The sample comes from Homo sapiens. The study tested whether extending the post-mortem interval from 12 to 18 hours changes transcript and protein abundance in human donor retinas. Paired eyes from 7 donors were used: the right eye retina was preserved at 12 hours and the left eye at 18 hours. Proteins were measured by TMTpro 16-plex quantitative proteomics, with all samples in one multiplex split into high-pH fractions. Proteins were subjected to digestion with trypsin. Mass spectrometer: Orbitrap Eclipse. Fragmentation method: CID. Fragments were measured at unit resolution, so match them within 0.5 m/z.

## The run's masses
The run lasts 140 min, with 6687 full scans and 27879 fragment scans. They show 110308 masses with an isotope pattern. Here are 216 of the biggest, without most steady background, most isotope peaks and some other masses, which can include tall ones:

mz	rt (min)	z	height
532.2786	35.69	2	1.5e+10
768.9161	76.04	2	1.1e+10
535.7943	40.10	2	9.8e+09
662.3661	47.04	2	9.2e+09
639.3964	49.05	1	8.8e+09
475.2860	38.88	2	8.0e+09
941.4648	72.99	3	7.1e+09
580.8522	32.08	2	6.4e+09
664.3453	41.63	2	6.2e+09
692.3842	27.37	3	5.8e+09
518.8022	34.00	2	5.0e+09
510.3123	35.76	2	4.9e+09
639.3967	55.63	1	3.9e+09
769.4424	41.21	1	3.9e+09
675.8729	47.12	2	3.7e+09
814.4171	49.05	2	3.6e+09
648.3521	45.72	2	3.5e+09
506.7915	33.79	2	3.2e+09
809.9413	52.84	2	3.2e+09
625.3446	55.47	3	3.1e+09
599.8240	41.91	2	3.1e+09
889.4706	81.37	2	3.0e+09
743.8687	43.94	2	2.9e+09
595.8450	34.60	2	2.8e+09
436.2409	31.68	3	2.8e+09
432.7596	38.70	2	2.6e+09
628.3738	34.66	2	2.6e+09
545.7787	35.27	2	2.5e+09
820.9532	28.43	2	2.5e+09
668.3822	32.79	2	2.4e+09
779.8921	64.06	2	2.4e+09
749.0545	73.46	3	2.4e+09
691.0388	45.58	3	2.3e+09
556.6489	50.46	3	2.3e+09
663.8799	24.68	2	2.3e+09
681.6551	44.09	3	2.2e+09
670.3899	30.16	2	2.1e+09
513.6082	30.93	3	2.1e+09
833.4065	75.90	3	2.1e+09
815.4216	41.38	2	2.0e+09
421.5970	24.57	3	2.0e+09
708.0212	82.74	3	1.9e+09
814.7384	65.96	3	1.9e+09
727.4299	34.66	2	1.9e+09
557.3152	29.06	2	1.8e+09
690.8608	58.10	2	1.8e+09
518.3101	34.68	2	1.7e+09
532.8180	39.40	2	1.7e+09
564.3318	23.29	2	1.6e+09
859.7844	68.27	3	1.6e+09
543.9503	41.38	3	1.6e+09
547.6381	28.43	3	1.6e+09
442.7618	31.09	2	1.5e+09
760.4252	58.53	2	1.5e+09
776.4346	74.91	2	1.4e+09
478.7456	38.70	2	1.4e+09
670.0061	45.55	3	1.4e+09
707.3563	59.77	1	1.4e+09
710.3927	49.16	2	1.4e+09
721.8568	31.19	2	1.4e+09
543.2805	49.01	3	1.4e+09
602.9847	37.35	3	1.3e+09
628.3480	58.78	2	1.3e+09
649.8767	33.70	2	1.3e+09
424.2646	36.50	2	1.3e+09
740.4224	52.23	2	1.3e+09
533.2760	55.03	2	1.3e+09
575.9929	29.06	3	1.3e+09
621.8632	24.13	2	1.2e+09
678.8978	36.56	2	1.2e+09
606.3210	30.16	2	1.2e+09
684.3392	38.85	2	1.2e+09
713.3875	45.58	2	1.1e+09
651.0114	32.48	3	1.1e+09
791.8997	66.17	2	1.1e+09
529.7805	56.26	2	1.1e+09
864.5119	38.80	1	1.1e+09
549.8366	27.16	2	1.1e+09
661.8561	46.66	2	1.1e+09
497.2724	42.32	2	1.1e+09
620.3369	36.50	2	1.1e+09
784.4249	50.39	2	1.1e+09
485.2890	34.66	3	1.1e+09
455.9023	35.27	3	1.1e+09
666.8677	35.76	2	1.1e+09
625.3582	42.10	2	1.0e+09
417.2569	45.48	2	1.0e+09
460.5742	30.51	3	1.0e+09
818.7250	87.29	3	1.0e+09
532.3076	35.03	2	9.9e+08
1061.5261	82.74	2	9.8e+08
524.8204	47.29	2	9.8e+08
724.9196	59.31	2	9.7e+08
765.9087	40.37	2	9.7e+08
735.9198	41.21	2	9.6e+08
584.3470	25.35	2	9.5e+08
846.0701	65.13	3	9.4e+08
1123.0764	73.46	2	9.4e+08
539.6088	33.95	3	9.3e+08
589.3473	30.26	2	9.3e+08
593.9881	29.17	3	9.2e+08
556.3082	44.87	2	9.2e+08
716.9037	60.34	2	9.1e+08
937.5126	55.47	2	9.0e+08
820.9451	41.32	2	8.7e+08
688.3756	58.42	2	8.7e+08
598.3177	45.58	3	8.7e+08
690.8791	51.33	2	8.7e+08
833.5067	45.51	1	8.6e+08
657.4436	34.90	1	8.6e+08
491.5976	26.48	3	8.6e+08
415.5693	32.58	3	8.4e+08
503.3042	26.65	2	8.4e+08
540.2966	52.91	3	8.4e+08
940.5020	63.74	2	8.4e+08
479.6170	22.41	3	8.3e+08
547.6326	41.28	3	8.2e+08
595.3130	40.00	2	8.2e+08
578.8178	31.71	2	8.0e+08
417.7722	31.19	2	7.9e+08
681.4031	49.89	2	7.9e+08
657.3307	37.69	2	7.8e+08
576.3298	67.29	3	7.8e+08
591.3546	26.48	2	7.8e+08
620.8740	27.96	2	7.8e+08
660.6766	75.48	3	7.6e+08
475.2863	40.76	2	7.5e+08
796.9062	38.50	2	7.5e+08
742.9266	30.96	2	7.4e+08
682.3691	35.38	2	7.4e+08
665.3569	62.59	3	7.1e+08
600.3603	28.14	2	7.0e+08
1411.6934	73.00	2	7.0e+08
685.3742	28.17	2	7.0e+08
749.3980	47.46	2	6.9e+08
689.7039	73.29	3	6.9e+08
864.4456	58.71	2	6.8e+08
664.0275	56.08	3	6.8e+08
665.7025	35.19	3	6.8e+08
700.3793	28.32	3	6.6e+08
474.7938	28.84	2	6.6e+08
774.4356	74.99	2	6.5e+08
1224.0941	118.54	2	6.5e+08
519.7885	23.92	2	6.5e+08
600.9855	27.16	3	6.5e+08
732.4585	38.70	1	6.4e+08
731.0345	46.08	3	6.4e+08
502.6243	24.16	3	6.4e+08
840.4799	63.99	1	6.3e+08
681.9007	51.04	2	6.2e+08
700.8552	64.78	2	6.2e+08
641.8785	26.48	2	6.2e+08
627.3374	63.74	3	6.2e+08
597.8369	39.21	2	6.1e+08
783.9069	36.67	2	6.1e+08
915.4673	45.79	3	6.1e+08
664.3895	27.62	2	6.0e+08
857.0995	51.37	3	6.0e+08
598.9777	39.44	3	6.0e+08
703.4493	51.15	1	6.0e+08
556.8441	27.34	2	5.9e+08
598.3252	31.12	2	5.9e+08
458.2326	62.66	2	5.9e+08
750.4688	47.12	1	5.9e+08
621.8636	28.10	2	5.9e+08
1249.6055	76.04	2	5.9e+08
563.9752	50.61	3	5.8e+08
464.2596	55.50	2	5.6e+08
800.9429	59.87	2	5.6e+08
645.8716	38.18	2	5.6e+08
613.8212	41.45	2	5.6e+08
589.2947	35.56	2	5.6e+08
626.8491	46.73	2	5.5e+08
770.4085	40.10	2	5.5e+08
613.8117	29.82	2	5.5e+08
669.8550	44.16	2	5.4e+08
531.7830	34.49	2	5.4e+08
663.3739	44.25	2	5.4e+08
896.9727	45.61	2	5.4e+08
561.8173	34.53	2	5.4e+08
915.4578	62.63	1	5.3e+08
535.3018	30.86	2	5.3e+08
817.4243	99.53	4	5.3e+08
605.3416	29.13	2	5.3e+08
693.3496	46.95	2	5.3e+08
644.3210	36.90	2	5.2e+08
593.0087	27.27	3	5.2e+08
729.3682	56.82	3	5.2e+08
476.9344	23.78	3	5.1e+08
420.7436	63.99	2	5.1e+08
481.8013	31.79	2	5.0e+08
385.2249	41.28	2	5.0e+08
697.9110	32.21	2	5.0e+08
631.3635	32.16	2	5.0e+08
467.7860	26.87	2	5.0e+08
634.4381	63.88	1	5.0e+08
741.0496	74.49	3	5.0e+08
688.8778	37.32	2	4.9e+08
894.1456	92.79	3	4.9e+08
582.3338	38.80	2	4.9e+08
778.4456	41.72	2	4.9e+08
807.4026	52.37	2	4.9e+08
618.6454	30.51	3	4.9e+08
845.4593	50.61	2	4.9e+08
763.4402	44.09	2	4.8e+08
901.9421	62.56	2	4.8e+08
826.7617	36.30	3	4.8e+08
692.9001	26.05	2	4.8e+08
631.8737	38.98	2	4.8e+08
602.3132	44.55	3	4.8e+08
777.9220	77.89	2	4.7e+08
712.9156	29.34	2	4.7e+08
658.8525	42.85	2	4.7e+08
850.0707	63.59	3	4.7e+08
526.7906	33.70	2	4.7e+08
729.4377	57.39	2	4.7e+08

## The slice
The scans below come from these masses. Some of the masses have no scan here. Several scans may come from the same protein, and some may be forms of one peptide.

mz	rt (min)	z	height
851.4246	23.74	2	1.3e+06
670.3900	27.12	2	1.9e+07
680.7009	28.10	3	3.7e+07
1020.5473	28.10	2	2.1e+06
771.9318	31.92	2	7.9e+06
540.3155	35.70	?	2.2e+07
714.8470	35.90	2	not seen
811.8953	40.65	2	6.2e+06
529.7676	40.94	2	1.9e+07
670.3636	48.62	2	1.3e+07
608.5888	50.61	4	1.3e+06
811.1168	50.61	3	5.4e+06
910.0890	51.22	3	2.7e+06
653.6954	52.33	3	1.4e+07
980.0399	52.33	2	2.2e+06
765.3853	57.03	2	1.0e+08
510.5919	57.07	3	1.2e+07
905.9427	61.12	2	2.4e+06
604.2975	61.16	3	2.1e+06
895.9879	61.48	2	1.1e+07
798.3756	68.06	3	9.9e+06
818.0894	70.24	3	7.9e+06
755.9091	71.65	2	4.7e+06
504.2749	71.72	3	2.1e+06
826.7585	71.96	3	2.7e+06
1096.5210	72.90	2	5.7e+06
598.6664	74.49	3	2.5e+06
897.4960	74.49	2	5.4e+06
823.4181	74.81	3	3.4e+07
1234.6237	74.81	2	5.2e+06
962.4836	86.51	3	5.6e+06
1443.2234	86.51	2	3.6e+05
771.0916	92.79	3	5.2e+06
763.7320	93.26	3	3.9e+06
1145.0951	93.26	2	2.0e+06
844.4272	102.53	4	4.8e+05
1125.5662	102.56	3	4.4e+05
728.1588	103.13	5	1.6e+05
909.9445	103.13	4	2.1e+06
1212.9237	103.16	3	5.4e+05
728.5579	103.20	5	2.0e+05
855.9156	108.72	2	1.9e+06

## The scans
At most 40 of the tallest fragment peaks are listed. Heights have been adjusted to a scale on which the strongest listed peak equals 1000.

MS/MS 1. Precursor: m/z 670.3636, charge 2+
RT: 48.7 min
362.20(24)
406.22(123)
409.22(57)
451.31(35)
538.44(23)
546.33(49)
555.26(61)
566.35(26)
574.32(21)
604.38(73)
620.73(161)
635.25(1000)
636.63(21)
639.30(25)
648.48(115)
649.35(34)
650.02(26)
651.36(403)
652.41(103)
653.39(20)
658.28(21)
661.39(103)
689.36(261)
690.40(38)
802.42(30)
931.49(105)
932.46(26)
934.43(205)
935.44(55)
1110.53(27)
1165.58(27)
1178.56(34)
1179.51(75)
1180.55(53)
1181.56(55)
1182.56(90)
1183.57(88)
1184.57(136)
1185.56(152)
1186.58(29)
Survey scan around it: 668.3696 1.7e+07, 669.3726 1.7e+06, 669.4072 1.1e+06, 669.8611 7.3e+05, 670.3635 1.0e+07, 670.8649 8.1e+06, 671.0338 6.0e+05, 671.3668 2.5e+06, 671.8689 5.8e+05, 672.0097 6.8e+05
Labelled peaks: 409.22 y3+; 651.36 y5+; 934.43 y8+; 406.22 b1+; 574.32 b3+; 689.36 b4+; 802.42 b5+; 931.49 b6+; 1165.58 b8+; 546.33 a3+; 652.41 y5+ isotope; 690.40 b4+ isotope; 932.46 b6+ isotope; 935.44 y8+ isotope
Leading candidate: [TMTpro]-TPADLEFSR
Match confidence: firm
From: Zinc finger and SCAN domain-containing protein 18 (ZSCAN18, Q8TBC5)

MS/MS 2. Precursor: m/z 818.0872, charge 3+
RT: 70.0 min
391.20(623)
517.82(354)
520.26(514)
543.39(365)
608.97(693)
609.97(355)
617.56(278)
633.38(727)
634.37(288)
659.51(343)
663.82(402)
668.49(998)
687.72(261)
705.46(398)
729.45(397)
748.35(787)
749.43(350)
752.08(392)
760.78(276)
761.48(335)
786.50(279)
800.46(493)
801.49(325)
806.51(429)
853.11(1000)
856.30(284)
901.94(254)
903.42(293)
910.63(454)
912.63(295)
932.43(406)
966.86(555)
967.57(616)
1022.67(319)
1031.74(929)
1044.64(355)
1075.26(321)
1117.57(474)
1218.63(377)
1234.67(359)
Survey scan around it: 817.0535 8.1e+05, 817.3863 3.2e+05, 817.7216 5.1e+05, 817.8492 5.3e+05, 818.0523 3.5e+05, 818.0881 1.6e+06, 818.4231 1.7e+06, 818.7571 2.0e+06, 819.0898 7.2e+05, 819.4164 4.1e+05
Labelled peaks: 391.20 y3+; 520.26 y4+; 633.38 y5+; 748.35 y6+; 932.43 y8+; 1117.57 y10+; 1218.63 y11+; 1234.67 b9+; 668.49 b10++; 760.78 b12++; 853.11 b14++; 910.63 b15++; 966.86 b16++; 1031.74 b17++; 1075.26 b18++; 729.45 b4-NH3+; 659.51 b10-H2O++; 752.08 b12-H2O++; 1022.67 b17-H2O++; 901.94 b15-H2O++ or b15-NH3++; 634.37 y5+ isotope; 749.43 y6+ isotope
Leading candidate: [TMTpro]-ALQESNSSLTGQLADLESER
Match confidence: good
From: Coiled-coil domain-containing protein 136 (CCDC136, Q96JN2)

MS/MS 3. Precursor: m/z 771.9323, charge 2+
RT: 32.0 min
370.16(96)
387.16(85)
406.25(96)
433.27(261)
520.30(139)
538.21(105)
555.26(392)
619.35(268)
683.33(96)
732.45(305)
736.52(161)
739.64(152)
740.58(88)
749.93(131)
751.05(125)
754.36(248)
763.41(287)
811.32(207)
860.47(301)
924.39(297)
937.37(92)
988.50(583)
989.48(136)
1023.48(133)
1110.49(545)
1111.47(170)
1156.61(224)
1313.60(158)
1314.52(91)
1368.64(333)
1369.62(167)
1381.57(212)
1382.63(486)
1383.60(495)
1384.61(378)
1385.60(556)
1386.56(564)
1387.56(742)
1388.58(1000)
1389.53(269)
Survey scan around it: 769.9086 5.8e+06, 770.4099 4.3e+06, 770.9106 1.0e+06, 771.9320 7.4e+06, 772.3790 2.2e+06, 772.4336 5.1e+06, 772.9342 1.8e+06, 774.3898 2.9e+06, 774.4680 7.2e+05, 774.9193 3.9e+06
Labelled peaks: 387.16 y3+; 555.26 y5+; 683.33 y6+; 811.32 y7+; 406.25 y7++; 924.39 y8+; 1023.48 y9+; 1110.49 y10+; 433.27 b1+; 520.30 b2+; 619.35 b3+; 732.45 b4+; 860.47 b5+; 988.50 b6+; 1156.61 b8+; 1368.64 b10+; 370.16 y3-NH3+; 538.21 y5-NH3+; 989.48 b6+ isotope; 1111.47 y10+ isotope; 1369.62 b10+ isotope
Leading candidate: [TMTpro]-QSVIQQPAPDR
Match confidence: firm
From: Zinc finger and SCAN domain-containing protein 18 (ZSCAN18, Q8TBC5)

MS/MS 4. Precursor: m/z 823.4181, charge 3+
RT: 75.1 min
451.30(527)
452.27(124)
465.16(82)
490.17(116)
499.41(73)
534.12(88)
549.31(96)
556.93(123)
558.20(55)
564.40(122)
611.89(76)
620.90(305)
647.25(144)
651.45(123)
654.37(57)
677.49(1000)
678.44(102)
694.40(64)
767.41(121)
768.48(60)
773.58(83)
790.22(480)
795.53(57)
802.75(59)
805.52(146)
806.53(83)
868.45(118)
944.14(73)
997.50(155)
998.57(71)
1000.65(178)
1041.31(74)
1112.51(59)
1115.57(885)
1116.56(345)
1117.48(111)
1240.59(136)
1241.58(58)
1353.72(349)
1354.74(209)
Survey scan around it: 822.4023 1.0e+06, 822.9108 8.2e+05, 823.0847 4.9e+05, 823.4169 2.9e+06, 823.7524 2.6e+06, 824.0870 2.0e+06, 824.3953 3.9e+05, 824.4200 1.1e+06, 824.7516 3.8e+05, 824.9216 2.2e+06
Labelled peaks: 451.30 y1+; 564.40 y2+; 651.45 y3+; 1115.57 y7+; 558.20 y7++; 654.37 b3+; 767.41 b4+; 868.45 b5+; 997.50 b6+; 499.41 b6++; 1112.51 b7+; 556.93 b7++; 1240.59 b8+; 620.90 b8++; 1353.72 b9+; 677.49 b9++; 611.89 b8-H2O++; 944.14 b14-H2O++; 1000.65 b15-H2O++; 452.27 y1+ isotope; 768.48 b4+ isotope; 998.57 b6+ isotope; 1116.56 y7+ isotope; 1241.58 b8+ isotope; 1354.74 b9+ isotope
Leading candidate: [TMTpro]-YADLTEDQLPSC[Trioxidation]ESLK[TMTpro]
Match confidence: good
From: Phosphoglycerate mutase 1 (PGAM1, P18669)

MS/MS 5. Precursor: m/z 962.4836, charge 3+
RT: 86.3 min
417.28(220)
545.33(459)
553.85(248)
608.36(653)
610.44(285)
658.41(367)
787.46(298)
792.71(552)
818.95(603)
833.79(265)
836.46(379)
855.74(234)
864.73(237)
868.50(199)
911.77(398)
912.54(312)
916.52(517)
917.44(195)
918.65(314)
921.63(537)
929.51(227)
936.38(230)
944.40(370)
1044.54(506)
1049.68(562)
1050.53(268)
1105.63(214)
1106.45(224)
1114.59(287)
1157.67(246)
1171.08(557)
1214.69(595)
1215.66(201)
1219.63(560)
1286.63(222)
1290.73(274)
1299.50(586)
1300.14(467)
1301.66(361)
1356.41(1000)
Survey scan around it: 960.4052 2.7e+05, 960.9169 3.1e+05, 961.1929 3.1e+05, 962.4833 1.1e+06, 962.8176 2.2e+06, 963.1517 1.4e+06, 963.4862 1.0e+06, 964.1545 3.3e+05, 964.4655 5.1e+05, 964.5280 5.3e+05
Labelled peaks: 417.28 y3+; 545.33 y4+; 658.41 y5+; 787.46 y6+; 916.52 y7+; 1044.54 y8+; 1157.67 y9+; 1214.69 y10+; 1301.66 y11+; 833.79 y14++; 608.36 b3+; 936.38 b7+; 1049.68 b8+; 1106.45 b9+; 553.85 b9++; 1219.63 b10+; 610.44 b10++; 792.71 b13++; 836.46 b14++; 864.73 b15++; 921.63 b16++; 1114.59 b19++; 1171.08 b20++; 1299.50 b22++; 1356.41 b23++; 1105.63 b19-H2O++; 1290.73 b22-H2O++; 917.44 y7+ isotope; 1050.53 b8+ isotope; 1215.66 y10+ isotope
Leading candidate: [TMTpro]-SSEPSGSLGLSDYSGLQEELQELR
Match confidence: firm
From: Coiled-coil domain-containing protein 136 (CCDC136, Q96JN2)

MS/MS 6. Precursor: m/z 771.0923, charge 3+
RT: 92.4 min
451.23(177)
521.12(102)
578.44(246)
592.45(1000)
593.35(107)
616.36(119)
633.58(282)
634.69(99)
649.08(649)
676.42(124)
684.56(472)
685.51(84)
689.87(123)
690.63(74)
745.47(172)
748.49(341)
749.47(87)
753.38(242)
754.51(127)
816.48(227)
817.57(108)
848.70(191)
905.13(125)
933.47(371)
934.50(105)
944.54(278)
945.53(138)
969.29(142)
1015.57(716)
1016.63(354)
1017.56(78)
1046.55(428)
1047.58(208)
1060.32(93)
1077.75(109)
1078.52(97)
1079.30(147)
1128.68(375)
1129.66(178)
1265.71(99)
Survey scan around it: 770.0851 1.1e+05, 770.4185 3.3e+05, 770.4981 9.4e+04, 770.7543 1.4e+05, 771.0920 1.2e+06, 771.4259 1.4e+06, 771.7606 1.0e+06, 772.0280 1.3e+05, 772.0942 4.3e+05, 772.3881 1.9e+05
Labelled peaks: 616.36 y5+; 745.47 y6+; 816.48 y7+; 944.54 y8+; 1015.57 y9+; 1128.68 y10+; 1265.71 y11+; 633.58 y11++; 689.87 y12++; 676.42 b3+; 933.47 b5+; 1046.55 b6+; 592.45 b7++; 649.08 b8++; 684.56 b9++; 748.49 b10++; 848.70 b12++; 905.13 b13++; 969.29 b14++; 1060.32 b16-H2O++; 817.57 y7+ isotope; 934.50 b5+ isotope; 945.53 y8+ isotope; 1016.63 y9+ isotope; 1047.58 b6+ isotope; 1129.66 y10+ isotope
Leading candidate: [TMTpro]-EIEQELHLAQAEIQSLR
Match confidence: firm
From: Coiled-coil domain-containing protein 136 (CCDC136, Q96JN2)

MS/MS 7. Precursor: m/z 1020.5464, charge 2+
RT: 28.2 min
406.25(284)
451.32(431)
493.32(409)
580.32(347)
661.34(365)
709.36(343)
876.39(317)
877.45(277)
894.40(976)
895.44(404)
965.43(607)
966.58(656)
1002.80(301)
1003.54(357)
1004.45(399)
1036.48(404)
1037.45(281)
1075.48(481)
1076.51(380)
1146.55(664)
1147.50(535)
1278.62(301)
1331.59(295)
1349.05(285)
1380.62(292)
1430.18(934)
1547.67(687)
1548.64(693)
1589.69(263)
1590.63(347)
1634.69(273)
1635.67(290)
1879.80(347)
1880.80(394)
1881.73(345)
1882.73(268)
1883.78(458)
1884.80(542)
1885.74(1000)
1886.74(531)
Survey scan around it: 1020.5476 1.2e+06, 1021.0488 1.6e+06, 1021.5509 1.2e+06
Labelled peaks: 451.32 y1+; 580.32 y2+; 709.36 y3+; 894.40 y5+; 965.43 y6+; 1036.48 y7+; 1278.62 y9+; 1547.67 y12+; 1634.69 y13+; 406.25 b1+; 493.32 b2+; 661.34 b4+; 876.39 b6+; 1004.45 b7+; 1075.48 b8+; 1146.55 b9+; 1331.59 b11+; 1589.69 b13+; 895.44 y5+ isotope; 1037.45 y7+ isotope; 1076.51 b8+ isotope; 1147.50 b9+ isotope; 1548.64 y12+ isotope; 1635.67 y13+ isotope
Leading candidate: [TMTpro]-TSPATNQAAGQEEK[TMTpro]
Match confidence: firm
From: Purkinje cell protein 4-like protein 1 (PCP4L1, A6NKN8)

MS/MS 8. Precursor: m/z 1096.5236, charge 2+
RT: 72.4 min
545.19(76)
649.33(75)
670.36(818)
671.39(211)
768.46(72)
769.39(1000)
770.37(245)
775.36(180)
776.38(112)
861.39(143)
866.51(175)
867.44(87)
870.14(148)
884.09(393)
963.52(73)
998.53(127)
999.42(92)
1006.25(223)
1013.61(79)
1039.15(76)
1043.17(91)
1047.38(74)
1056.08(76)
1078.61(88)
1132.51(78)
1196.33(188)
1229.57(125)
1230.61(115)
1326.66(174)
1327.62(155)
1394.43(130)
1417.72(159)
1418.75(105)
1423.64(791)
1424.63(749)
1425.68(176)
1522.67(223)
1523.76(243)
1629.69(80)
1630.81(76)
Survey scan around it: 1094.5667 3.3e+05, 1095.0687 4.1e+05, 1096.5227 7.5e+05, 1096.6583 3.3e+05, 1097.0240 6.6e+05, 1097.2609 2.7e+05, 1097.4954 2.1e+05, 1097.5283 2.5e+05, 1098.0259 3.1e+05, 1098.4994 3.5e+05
Labelled peaks: 775.36 y6+; 1132.51 y9+; 1229.57 y10+; 1326.66 y11+; 1423.64 y12+; 1522.67 y13+; 670.36 b3+; 769.39 b4+; 866.51 b5+; 963.52 b6+; 1417.72 b10+; 1629.69 b12+; 884.09 b13++; 1006.25 b15++; 545.19 y4-H2O+; 671.39 b3+ isotope; 770.37 b4+ isotope; 776.38 y6+ isotope; 867.44 b5+ isotope; 1230.61 y10+ isotope; 1327.62 y11+ isotope; 1418.75 b10+ isotope; 1424.63 y12+ isotope; 1523.76 y13+ isotope; 1630.81 b12+ isotope
Leading candidate: [TMTpro]-SYDVPPPPMEPDHPFY
Match confidence: firm
From: Phosphoglycerate mutase 1 (PGAM1, P18669) (or a close relative)

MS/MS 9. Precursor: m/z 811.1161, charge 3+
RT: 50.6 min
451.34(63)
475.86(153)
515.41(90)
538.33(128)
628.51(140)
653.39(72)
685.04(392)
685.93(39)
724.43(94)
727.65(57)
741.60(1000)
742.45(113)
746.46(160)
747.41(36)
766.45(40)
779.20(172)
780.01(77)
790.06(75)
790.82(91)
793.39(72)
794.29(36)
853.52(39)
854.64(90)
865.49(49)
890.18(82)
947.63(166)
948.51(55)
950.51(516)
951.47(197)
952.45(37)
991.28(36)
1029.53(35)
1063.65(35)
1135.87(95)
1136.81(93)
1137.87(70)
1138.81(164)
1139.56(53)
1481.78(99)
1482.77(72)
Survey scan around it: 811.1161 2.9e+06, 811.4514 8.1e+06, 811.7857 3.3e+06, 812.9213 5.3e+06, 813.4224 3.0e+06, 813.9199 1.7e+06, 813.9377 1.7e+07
Labelled peaks: 451.34 y1+; 538.33 y2+; 724.43 y4+; 853.52 y5+; 950.51 y6+; 475.86 y6++; 1063.65 y7+; 766.45 y11++; 1029.53 b7+; 515.41 b7++; 628.51 b9++; 685.04 b10++; 1481.78 b11+; 741.60 b11++; 790.06 b12++; 854.64 b13++; 890.18 b14++; 947.63 b15++; 991.28 b16++; 951.47 y6+ isotope; 1482.77 b11+ isotope
Leading candidate: [TMTpro]-SRPASPEPELLPEADSK[TMTpro]
Match confidence: firm
From: Kinesin-like protein KIF1A (KIF1A, Q12756)

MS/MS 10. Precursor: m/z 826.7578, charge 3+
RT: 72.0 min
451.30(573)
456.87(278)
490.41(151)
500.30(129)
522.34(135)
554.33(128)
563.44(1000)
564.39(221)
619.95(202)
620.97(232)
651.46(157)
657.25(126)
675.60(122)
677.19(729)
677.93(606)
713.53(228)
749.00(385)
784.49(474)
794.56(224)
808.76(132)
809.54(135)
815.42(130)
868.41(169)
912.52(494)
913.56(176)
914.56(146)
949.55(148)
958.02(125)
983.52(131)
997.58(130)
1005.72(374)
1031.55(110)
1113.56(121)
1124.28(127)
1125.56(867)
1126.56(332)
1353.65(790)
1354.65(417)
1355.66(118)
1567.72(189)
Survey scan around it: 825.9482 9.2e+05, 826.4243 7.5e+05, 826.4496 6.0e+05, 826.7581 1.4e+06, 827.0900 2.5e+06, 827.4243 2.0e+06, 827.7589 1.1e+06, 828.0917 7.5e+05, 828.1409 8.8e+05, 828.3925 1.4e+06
Labelled peaks: -
Leading candidate: unassigned

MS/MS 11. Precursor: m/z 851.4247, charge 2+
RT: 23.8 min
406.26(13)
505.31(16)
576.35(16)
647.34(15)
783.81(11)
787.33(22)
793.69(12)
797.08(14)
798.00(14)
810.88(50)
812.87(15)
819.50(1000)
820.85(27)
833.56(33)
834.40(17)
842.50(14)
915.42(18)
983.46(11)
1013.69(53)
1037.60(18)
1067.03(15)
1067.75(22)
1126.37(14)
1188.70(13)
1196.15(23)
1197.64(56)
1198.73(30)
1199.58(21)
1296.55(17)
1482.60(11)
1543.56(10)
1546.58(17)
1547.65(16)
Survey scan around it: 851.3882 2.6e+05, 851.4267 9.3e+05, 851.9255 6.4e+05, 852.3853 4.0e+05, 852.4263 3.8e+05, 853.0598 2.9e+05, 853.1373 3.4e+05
Labelled peaks: 1197.64 y11+; 406.26 b1+; 505.31 b2+; 576.35 b3+; 647.34 b4+; 1198.73 y11+ isotope
Leading candidate: [TMTpro]-TVAATNM[Oxidation]NETSSR
Match confidence: good
From: Kinesin-like protein KIF1A (KIF1A, Q12756) (or a close relative)

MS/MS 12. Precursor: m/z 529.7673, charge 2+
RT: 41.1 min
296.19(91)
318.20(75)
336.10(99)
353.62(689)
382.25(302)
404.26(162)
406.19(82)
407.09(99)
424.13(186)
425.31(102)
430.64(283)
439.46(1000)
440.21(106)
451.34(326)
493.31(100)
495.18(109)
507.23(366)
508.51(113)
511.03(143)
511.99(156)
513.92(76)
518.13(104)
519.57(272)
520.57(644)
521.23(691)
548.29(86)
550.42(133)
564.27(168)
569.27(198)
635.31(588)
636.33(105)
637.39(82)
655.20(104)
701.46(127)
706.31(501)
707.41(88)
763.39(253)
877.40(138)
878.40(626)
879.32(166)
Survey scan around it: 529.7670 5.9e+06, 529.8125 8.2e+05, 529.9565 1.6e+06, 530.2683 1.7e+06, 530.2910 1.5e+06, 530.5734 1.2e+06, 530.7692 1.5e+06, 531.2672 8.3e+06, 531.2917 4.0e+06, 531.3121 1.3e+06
Labelled peaks: 296.19 y2+; 424.13 y4+; 495.18 y5+; 493.31 b2+; 564.27 b3+; 635.31 b4+; 318.20 b4++; 706.31 b5+; 763.39 b6+; 877.40 b7+; 336.10 y3-NH3+; 407.09 y4-NH3+; 520.57 p-H2O++; 636.33 b4+ isotope; 707.41 b5+ isotope
Leading candidate: [TMTpro]-GMAAAGNY
Match confidence: firm
From: RNA-splicing ligase RtcB homolog (RTCB, Q9Y3I0)

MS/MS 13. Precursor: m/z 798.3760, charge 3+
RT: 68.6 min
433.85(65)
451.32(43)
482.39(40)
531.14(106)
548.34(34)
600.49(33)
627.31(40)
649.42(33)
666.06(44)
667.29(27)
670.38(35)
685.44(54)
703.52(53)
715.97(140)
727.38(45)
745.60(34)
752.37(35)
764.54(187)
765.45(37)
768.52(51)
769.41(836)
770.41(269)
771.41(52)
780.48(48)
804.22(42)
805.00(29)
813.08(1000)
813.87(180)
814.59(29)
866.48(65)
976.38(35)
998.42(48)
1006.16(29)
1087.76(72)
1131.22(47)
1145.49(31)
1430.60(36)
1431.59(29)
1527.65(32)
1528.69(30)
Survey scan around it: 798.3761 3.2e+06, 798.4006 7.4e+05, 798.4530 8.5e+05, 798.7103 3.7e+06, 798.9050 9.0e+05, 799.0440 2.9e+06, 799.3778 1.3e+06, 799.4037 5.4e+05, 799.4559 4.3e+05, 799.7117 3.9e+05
Relative to scan 8, the neutral mass is about 201.07 Da heavier. The peaks in common include that scan's b3+, b4+, b5+ and b15++. Moved by the same mass: that scan's y6+ to 976.38 (y8+ here), y10+ to 1430.60 (y12+ here), y11+ to 1527.65 (y13+ here).
Labelled peaks: 627.31 y5+; 976.38 y8+; 1430.60 y12+; 715.97 y12++; 1527.65 y13+; 764.54 y13++; 813.08 y14++; 670.38 b3+; 769.41 b4+; 866.48 b5+; 531.14 b7++; 1006.16 b15++; 1087.76 b16++; 1131.22 b17++; 770.41 b4+ isotope; 1431.59 y12+ isotope; 1528.69 y13+ isotope
Leading candidate: [TMTpro]-SYDVPPPPMEPDHPFYSN
Match confidence: firm
From: Phosphoglycerate mutase 1 (PGAM1, P18669) (or a close relative)

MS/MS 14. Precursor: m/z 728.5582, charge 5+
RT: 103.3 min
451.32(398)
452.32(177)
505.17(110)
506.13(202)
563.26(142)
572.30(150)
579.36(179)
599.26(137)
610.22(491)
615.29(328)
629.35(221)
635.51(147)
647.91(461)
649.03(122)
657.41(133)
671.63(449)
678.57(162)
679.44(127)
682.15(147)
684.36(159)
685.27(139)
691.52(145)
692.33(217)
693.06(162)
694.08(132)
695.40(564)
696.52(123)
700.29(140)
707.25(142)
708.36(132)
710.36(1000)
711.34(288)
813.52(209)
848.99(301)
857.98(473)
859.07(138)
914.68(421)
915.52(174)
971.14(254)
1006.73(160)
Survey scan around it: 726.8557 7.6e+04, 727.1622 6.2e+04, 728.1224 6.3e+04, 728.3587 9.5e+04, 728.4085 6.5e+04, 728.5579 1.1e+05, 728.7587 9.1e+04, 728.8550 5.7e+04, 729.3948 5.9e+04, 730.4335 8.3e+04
Labelled peaks: 451.32 y1+; 579.36 y2+; 635.51 y7++; 813.52 y10++; 615.29 b8++; 857.98 b12++; 914.68 b13++; 971.14 b14++; 1006.73 b15++; 848.99 y11++ or b12-H2O++
Leading candidate: [TMTpro]-ADLHDEEDEQDILLAQDLEDMWEQK[TMTpro] selected as M+2
Match confidence: good
From: Large ribosomal subunit protein mL46 (MRPL46, Q9H2W6)

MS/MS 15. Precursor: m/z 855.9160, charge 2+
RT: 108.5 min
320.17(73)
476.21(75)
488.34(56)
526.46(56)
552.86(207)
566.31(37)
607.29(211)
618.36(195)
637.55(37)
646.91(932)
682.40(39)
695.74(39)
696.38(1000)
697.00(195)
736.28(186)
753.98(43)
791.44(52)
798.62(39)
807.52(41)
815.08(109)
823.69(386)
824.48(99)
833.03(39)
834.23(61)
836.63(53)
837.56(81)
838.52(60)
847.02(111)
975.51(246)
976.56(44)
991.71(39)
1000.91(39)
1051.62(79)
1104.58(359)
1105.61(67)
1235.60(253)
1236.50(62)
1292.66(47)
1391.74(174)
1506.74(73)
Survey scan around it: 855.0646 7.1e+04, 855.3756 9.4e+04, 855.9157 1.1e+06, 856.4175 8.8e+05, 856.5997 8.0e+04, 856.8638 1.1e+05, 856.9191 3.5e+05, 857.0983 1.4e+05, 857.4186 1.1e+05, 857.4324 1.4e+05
Labelled peaks: 320.17 y2+; 476.21 y4+; 607.29 y5+; 736.28 y6+; 791.44 b4+; 975.51 b6+; 1104.58 b7+; 1235.60 b8+; 1292.66 b9+; 1391.74 b10+; 1506.74 b11+; 847.02 p-H2O++; 976.56 b6+ isotope; 1105.61 b7+ isotope; 1236.50 b8+ isotope
Leading candidate: [TMTpro]-DLEEALEMGVDW
Match confidence: firm
From: RNA-splicing ligase RtcB homolog (RTCB, Q9Y3I0)

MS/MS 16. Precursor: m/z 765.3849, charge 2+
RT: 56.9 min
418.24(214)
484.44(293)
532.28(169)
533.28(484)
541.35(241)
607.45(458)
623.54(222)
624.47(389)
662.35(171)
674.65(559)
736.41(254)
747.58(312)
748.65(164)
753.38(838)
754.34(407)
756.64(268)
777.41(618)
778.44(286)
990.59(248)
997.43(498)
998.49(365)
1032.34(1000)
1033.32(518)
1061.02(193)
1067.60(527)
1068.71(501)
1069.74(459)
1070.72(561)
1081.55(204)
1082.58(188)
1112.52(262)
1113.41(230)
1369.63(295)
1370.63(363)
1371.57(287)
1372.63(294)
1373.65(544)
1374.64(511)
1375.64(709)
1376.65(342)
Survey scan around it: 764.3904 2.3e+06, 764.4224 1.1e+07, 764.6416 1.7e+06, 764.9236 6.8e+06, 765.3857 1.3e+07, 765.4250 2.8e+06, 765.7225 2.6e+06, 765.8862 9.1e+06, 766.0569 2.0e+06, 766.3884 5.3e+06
Labelled peaks: 753.38 y6+; 997.43 y8+; 1112.52 y9+; 418.24 b1+; 533.28 b2+; 662.35 b3+; 777.41 b4+; 736.41 y6-NH3+; 756.64 p-H2O++; 754.34 y6+ isotope; 778.44 b4+ isotope; 998.49 y8+ isotope; 1113.41 y9+ isotope
Leading candidate: [TMTpro]-LDEDLAAYC[Carbamidomethyl]R
Match confidence: firm
From: 2',3'-cyclic-nucleotide 3'-phosphodiesterase (CNP, P09543)

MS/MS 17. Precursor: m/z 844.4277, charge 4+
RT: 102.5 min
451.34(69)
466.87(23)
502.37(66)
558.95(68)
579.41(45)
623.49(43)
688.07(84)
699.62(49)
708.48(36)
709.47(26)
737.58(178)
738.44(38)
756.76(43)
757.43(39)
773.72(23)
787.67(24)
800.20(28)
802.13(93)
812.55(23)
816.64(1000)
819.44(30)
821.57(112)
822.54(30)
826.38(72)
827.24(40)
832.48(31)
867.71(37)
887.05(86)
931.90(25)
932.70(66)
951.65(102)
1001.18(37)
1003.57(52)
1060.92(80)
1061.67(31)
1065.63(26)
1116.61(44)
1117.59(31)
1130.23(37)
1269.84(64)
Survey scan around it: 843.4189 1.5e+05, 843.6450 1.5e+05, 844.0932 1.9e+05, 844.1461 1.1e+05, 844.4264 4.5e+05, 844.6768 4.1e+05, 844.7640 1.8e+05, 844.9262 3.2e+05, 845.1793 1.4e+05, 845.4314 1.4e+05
Labelled peaks: 451.34 y1+; 579.41 y2+; 708.48 y3+; 821.57 y11++; 887.05 y12++; 951.65 y13++; 1001.18 y14++; 1065.63 y15++; 1130.23 y16++; 1003.57 b7+; 1116.61 b8+; 688.07 b10++; 737.58 b11++; 802.13 b12++; 867.71 b13++; 1269.84 b20++; 819.44 y4-H2O+
Leading candidate: [TMTpro]-SLLQDAAIEEVEMEDFDANIEEQK[TMTpro]
Match confidence: firm
From: YLP motif-containing protein 1 (YLPM1, P49750)

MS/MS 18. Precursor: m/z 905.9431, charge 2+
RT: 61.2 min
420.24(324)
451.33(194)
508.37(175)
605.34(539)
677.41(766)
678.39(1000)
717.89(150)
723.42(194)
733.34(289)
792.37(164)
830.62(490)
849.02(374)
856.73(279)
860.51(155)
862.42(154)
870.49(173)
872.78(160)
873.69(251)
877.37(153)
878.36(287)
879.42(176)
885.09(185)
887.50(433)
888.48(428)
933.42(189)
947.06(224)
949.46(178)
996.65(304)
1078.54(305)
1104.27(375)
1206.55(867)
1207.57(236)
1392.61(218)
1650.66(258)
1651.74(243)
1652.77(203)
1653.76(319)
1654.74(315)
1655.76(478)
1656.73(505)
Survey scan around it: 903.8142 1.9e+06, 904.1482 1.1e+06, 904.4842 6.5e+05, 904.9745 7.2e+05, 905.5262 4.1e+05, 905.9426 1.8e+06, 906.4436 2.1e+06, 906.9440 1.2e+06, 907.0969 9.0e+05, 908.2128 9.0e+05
Labelled peaks: 733.34 y6+; 862.42 y7+; 933.42 y8+; 1206.55 y10+; 1392.61 y12+; 605.34 b3+; 878.36 b5+; 949.46 b6+; 1078.54 b7+; 860.51 b5-H2O+; 879.42 b5+ isotope; 1207.57 y10+ isotope
Leading candidate: [TMTpro]-NADC[Carbamidomethyl]LAELNEAMR
Match confidence: good
From: Interferon regulatory factor 2-binding protein 1 (IRF2BP1, Q8IU81)

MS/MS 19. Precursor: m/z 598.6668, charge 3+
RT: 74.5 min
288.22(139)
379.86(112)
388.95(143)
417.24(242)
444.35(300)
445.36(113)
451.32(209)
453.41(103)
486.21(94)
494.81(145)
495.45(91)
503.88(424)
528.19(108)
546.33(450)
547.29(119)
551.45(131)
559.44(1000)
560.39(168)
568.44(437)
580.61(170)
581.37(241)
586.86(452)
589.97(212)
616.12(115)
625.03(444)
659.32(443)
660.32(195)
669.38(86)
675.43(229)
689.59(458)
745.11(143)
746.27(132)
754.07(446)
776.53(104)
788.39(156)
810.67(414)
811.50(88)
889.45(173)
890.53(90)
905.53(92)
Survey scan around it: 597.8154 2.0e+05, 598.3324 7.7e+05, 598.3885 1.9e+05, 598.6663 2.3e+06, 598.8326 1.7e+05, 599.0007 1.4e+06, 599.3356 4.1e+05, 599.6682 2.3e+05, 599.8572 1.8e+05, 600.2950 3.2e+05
Labelled peaks: 288.22 y2+; 417.24 y3+; 546.33 y4+; 659.32 y5+; 788.39 y6+; 889.45 y7+; 675.43 b4+; 776.53 b5+; 905.53 b6+; 453.41 b6++; 503.88 b7++; 568.44 b8++; 625.03 b9++; 689.59 b10++; 754.07 b11++; 810.67 b12++; 551.45 y9-H2O++; 444.35 b6-H2O++; 494.81 b7-H2O++; 559.44 b8-H2O++; 745.11 b11-H2O++; 547.29 y4+ isotope; 890.53 y7+ isotope
Leading candidate: [TMTpro]-GLSLTETELEELR
Match confidence: firm
From: Coiled-coil domain-containing protein 136 (CCDC136, Q96JN2)

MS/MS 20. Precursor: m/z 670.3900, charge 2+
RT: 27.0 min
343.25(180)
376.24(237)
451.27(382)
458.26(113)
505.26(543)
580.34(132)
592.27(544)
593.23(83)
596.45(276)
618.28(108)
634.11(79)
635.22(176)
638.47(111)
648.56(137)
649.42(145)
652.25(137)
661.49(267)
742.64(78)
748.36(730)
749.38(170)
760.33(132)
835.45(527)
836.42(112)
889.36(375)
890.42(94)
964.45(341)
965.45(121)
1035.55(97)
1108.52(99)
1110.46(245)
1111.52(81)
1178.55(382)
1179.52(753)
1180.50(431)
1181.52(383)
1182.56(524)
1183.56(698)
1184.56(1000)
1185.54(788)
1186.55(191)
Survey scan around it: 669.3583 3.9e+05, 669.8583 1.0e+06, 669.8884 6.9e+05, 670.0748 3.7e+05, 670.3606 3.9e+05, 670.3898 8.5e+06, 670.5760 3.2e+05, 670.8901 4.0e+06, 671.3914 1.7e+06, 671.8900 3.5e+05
Labelled peaks: 451.27 y1+; 580.34 y2+; 748.36 y4+; 835.45 y5+; 964.45 y6+; 376.24 b1+; 505.26 b2+; 592.27 b3+; 760.33 b5+; 889.36 b6+; 661.49 p-H2O++; 593.23 b3+ isotope; 749.38 y4+ isotope; 836.42 y5+ isotope; 890.42 b6+ isotope; 965.45 y6+ isotope
Leading candidate: [TMTpro]-AESPAEK[TMTpro]
Match confidence: firm
From: Apoptotic chromatin condensation inducer in the nucleus (ACIN1, Q9UKV3)

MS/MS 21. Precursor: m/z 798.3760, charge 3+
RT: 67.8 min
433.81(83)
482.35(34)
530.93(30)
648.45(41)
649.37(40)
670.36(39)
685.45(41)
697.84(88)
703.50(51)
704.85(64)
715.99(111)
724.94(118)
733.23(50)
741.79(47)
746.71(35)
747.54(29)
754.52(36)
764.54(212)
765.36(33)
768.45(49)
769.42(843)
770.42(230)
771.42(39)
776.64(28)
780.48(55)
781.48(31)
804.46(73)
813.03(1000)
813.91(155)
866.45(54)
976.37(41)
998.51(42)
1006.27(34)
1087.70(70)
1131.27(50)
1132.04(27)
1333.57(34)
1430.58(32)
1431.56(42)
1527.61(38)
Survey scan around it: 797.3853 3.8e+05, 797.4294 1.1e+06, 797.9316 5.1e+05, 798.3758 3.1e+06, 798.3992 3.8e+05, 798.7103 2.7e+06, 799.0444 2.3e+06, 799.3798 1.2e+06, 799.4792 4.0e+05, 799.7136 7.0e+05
Same precursor as scan 13. Shared peaks include scan 13's b15++, b16++, b17++, y8+, y12+, y12++, y13+ and y14++.
Labelled peaks: 976.37 y8+; 1333.57 y11+; 1430.58 y12+; 715.99 y12++; 1527.61 y13+; 813.03 y14++; 670.36 b3+; 769.42 b4+; 866.45 b5+; 433.81 b5++; 1006.27 b15++; 1087.70 b16++; 1131.27 b17++; 764.54 y13++ or y6+; 770.42 b4+ isotope
Leading candidate: [TMTpro]-SYDVPPPPMEPDHPFYSN
Match confidence: firm
From: Phosphoglycerate mutase 1 (PGAM1, P18669) (or a close relative)

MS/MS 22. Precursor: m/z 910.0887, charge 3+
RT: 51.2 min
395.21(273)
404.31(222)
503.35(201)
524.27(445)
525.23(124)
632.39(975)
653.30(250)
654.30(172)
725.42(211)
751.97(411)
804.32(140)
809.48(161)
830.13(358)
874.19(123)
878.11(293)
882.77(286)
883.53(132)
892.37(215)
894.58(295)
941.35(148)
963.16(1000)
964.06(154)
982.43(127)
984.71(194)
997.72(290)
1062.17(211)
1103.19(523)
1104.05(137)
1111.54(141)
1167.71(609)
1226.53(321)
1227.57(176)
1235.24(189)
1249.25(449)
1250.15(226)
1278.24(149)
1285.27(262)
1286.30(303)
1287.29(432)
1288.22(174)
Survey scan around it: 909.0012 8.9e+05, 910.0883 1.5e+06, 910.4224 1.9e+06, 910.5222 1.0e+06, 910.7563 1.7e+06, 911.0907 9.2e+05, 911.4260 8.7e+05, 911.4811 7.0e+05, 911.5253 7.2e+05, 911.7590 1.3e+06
Labelled peaks: 395.21 y3+; 524.27 y4+; 653.30 y5+; 804.32 y6+; 941.35 y7+; 751.97 y9++; 809.48 y10++; 874.19 y11++; 725.42 b4+; 982.43 b6+; 1111.54 b7+; 1226.53 b8+; 830.13 b9++; 894.58 b10++; 963.16 b11++; 1103.19 b13++; 1167.71 b14++; 1249.25 b15++; 525.23 y4+ isotope; 1227.57 b8+ isotope
Leading candidate: [TMTpro]-EGYAWAEDK[TMTpro]EHC[Trioxidation]EEYGR
Match confidence: good
From: RNA-splicing ligase RtcB homolog (RTCB, Q9Y3I0)

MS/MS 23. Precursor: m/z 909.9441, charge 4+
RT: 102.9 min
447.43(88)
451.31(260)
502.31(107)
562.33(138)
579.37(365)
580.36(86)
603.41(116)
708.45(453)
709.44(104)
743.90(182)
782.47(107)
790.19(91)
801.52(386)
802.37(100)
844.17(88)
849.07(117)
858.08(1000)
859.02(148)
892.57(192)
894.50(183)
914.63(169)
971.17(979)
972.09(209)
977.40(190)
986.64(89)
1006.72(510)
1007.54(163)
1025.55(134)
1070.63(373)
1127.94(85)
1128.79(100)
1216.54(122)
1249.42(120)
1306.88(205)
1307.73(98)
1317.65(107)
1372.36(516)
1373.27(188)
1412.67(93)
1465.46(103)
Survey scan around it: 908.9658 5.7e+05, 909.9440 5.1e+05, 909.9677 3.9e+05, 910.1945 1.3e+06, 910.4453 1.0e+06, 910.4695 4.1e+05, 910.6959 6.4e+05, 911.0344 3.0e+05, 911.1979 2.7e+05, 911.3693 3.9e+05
Labelled peaks: 451.31 y1+; 579.37 y2+; 708.45 y3+; 894.50 y4+; 1025.55 y5+; 743.90 b10++; 801.52 b11++; 858.08 b12++; 914.63 b13++; 971.17 b14++; 1006.72 b15++; 1070.63 b16++; 1127.94 b17++; 1249.42 b19++; 1306.88 b20++; 1372.36 b21++; 1465.46 b22++; 562.33 y2-NH3+; 1317.65 y19-H2O++; 849.07 y11++ or b12-H2O++; 580.36 y2+ isotope; 709.44 y3+ isotope
Leading candidate: [TMTpro]-ADLHDEEDEQDILLAQDLEDMWEQK[TMTpro]
Match confidence: firm
From: Large ribosomal subunit protein mL46 (MRPL46, Q9H2W6)

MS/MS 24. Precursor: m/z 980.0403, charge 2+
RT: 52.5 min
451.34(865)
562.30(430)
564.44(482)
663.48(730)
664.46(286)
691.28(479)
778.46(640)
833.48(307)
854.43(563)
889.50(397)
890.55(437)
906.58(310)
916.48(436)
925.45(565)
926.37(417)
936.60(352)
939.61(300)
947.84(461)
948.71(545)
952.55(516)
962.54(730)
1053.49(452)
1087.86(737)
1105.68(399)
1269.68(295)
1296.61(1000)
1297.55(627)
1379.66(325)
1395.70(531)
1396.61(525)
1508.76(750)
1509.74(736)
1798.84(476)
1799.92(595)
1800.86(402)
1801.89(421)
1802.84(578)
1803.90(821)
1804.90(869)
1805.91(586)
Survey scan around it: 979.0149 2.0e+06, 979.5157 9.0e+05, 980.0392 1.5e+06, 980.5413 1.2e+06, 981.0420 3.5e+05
Labelled peaks: 451.34 y1+; 564.44 y2+; 663.48 y3+; 778.46 y4+; 906.58 y5+; 1105.68 y7+; 562.30 b3+; 691.28 b4+; 854.43 b5+; 925.45 b6+; 1053.49 b7+; 1296.61 b9+; 1395.70 b10+; 1508.76 b11+; 664.46 y3+ isotope; 926.37 b6+ isotope; 1297.55 b9+ isotope; 1396.61 b10+ isotope; 1509.74 b11+ isotope
Leading candidate: [TMTpro]-GAEEYAQQDVLK[TMTpro]
Match confidence: firm
From: 2',3'-cyclic-nucleotide 3'-phosphodiesterase (CNP, P09543)

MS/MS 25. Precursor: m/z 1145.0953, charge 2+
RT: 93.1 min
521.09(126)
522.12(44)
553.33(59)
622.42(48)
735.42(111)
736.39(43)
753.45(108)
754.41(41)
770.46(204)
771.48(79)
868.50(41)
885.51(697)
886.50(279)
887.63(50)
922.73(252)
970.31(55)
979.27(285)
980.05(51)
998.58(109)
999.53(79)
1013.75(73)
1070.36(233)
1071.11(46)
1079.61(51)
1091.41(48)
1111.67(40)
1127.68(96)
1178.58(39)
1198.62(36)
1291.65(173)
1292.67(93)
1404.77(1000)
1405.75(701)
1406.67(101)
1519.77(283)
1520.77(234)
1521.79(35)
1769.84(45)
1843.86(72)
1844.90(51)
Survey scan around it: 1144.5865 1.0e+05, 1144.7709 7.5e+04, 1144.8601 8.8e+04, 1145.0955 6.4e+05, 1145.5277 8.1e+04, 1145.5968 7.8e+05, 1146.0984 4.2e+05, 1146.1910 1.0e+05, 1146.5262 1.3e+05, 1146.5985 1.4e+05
Labelled peaks: 770.46 y7+; 885.51 y8+; 998.58 y9+; 1111.67 y10+; 1198.62 y11+; 1769.84 y16+; 1091.41 b7+; 1178.58 b8+; 1291.65 b9+; 1404.77 b10+; 1519.77 b11+; 1843.86 b14+; 753.45 y7-NH3+; 868.50 y8-NH3+; 754.41 y7-NH3+ isotope; 771.48 y7+ isotope; 886.50 y8+ isotope; 999.53 y9+ isotope; 1292.67 b9+ isotope; 1405.75 b10+ isotope; 1520.77 b11+ isotope; 1844.90 b14+ isotope
Leading candidate: [TMTpro]-NTPETDESLIDPNILSLN
Match confidence: good
From: Kinesin-like protein KIF1A (KIF1A, Q12756)

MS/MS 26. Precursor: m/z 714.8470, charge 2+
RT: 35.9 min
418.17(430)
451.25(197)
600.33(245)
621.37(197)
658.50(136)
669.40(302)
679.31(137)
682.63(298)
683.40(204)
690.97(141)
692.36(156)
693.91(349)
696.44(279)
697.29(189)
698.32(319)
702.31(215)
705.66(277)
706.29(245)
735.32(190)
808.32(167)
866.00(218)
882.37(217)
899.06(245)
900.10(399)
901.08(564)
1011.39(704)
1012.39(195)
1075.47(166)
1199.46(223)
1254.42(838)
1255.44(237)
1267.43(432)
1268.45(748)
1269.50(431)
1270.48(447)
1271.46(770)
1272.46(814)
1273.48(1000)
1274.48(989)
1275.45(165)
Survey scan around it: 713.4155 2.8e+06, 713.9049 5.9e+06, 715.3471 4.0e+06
Labelled peaks: 418.17 y4+; 693.91 y6+; 808.32 y7+; 621.37 b3+; 735.32 b4+; 882.37 b5+; 1011.39 b6+; 1254.42 b9+; 705.66 p-H2O++; 1012.39 b6+ isotope; 1255.44 b9+ isotope
Leading candidate: [TMTpro]-GC[Carbamidomethyl]VNFEGADR
Match confidence: firm
From: Interferon regulatory factor 2-binding protein 1 (IRF2BP1, Q8IU81)

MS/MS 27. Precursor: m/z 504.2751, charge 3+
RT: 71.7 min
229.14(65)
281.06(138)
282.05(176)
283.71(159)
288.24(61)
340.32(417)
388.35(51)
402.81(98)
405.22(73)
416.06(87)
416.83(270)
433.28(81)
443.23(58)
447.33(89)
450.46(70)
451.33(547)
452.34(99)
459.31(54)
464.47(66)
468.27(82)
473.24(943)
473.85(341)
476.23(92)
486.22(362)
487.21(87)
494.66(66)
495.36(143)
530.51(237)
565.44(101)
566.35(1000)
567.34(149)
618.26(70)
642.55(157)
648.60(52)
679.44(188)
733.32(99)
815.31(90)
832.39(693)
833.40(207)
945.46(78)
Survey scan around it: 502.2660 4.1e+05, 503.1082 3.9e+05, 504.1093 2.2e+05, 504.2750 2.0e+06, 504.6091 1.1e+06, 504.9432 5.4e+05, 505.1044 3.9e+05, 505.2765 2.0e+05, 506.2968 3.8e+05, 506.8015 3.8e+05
Labelled peaks: 451.33 y1+; 566.35 y2+; 283.71 y2++; 679.44 y3+; 340.32 y3++; 447.33 y5++; 642.55 y8++; 618.26 b5+; 733.32 b6+; 832.39 b7+; 416.83 b7++; 945.46 b8+; 473.24 b8++; 433.28 y1-H2O+; 464.47 b8-H2O++; 452.34 y1+ isotope; 567.34 y2+ isotope; 833.40 b7+ isotope
Leading candidate: NLDFQDVLDK[TMTpro]
Match confidence: firm
From: RNA-splicing ligase RtcB homolog (RTCB, Q9Y3I0)

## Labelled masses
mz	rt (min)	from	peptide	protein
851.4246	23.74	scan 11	[TMTpro]-TVAATNM[Oxidation]NETSSR	KIF1A (or a close relative)
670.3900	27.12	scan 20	[TMTpro]-AESPAEK[TMTpro]	ACIN1
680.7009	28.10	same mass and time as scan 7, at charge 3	[TMTpro]-TSPATNQAAGQEEK[TMTpro]	PCP4L1
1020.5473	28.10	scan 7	[TMTpro]-TSPATNQAAGQEEK[TMTpro]	PCP4L1
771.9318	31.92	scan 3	[TMTpro]-QSVIQQPAPDR	ZSCAN18
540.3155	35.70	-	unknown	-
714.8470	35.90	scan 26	[TMTpro]-GC[Carbamidomethyl]VNFEGADR	IRF2BP1
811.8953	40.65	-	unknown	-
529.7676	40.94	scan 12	[TMTpro]-GMAAAGNY	RTCB
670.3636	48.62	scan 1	[TMTpro]-TPADLEFSR	ZSCAN18
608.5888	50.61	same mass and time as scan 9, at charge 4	[TMTpro]-SRPASPEPELLPEADSK[TMTpro]	KIF1A
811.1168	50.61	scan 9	[TMTpro]-SRPASPEPELLPEADSK[TMTpro]	KIF1A
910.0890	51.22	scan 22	[TMTpro]-EGYAWAEDK[TMTpro]EHC[Trioxidation]EEYGR	RTCB
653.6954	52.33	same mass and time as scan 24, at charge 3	[TMTpro]-GAEEYAQQDVLK[TMTpro]	CNP
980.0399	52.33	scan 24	[TMTpro]-GAEEYAQQDVLK[TMTpro]	CNP
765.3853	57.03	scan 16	[TMTpro]-LDEDLAAYC[Carbamidomethyl]R	CNP
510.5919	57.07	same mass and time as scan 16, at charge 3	[TMTpro]-LDEDLAAYC[Carbamidomethyl]R	CNP
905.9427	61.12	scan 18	[TMTpro]-NADC[Carbamidomethyl]LAELNEAMR	IRF2BP1
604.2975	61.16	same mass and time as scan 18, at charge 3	[TMTpro]-NADC[Carbamidomethyl]LAELNEAMR	IRF2BP1
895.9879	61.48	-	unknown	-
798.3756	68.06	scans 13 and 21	[TMTpro]-SYDVPPPPMEPDHPFYSN	PGAM1 (or a close relative)
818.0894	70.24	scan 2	[TMTpro]-ALQESNSSLTGQLADLESER	CCDC136
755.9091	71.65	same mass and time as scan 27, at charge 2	NLDFQDVLDK[TMTpro]	RTCB
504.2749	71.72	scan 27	NLDFQDVLDK[TMTpro]	RTCB
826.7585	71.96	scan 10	unknown	-
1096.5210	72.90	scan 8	[TMTpro]-SYDVPPPPMEPDHPFY	PGAM1 (or a close relative)
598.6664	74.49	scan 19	[TMTpro]-GLSLTETELEELR	CCDC136
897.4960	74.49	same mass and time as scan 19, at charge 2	[TMTpro]-GLSLTETELEELR	CCDC136
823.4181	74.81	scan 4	[TMTpro]-YADLTEDQLPSC[Trioxidation]ESLK[TMTpro]	PGAM1
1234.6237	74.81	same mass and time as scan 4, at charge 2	[TMTpro]-YADLTEDQLPSC[Trioxidation]ESLK[TMTpro]	PGAM1
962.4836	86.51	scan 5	[TMTpro]-SSEPSGSLGLSDYSGLQEELQELR	CCDC136
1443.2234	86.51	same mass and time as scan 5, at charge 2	[TMTpro]-SSEPSGSLGLSDYSGLQEELQELR	CCDC136
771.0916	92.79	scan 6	[TMTpro]-EIEQELHLAQAEIQSLR	CCDC136
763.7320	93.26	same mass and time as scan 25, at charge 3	[TMTpro]-NTPETDESLIDPNILSLN	KIF1A
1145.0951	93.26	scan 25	[TMTpro]-NTPETDESLIDPNILSLN	KIF1A
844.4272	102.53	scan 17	[TMTpro]-SLLQDAAIEEVEMEDFDANIEEQK[TMTpro]	YLPM1
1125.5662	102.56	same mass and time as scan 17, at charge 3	[TMTpro]-SLLQDAAIEEVEMEDFDANIEEQK[TMTpro]	YLPM1
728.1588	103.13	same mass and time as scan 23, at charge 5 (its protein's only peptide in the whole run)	[TMTpro]-ADLHDEEDEQDILLAQDLEDMWEQK[TMTpro]	MRPL46 (rests on one peptide)
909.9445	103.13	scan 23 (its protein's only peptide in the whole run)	[TMTpro]-ADLHDEEDEQDILLAQDLEDMWEQK[TMTpro]	MRPL46 (rests on one peptide)
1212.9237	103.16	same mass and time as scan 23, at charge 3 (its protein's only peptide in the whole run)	[TMTpro]-ADLHDEEDEQDILLAQDLEDMWEQK[TMTpro]	MRPL46 (rests on one peptide)
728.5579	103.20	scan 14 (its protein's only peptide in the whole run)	[TMTpro]-ADLHDEEDEQDILLAQDLEDMWEQK[TMTpro] selected as M+2	MRPL46 (rests on one peptide)
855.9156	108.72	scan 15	[TMTpro]-DLEEALEMGVDW	RTCB

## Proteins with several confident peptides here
- Scans 1 and 3: 2 peptides of Zinc finger and SCAN domain-containing protein 18 (ZSCAN18, Q8TBC5). These scans cover residues 41-49 and 352-362 of its 510 residues.
- Scans 2, 5, 6 and 19: 4 peptides of Coiled-coil domain-containing protein 136 (CCDC136, Q96JN2). These scans cover residues 50-62, 138-154, 207-230 and 242-261 of its 1154 residues.
- Scans 4, 8, 13 and 21: 3 peptides of Phosphoglycerate mutase 1 (PGAM1, P18669). These scans cover residues 118-135 and 142-157 of its 254 residues. 2 of the peptides could also come from a close relative.
- Scans 9, 11 and 25: 3 peptides of Kinesin-like protein KIF1A (KIF1A, Q12756). These scans cover residues 204-216, 1204-1221 and 1528-1544 of its 1690 residues. 1 of the peptides could also come from a close relative.
- Scans 12, 15, 22 and 27: 4 peptides of RNA-splicing ligase RtcB homolog (RTCB, Q9Y3I0). These scans cover residues 167-178, 182-198, 309-316 and 442-451 of its 505 residues.
- Scans 16 and 24: 2 peptides of 2',3'-cyclic-nucleotide 3'-phosphodiesterase (CNP, P09543). These scans cover residues 103-112 and 264-275 of its 421 residues.
- Scans 18 and 26: 2 peptides of Interferon regulatory factor 2-binding protein 1 (IRF2BP1, Q8IU81). These scans cover residues 35-44 and 204-216 of its 584 residues.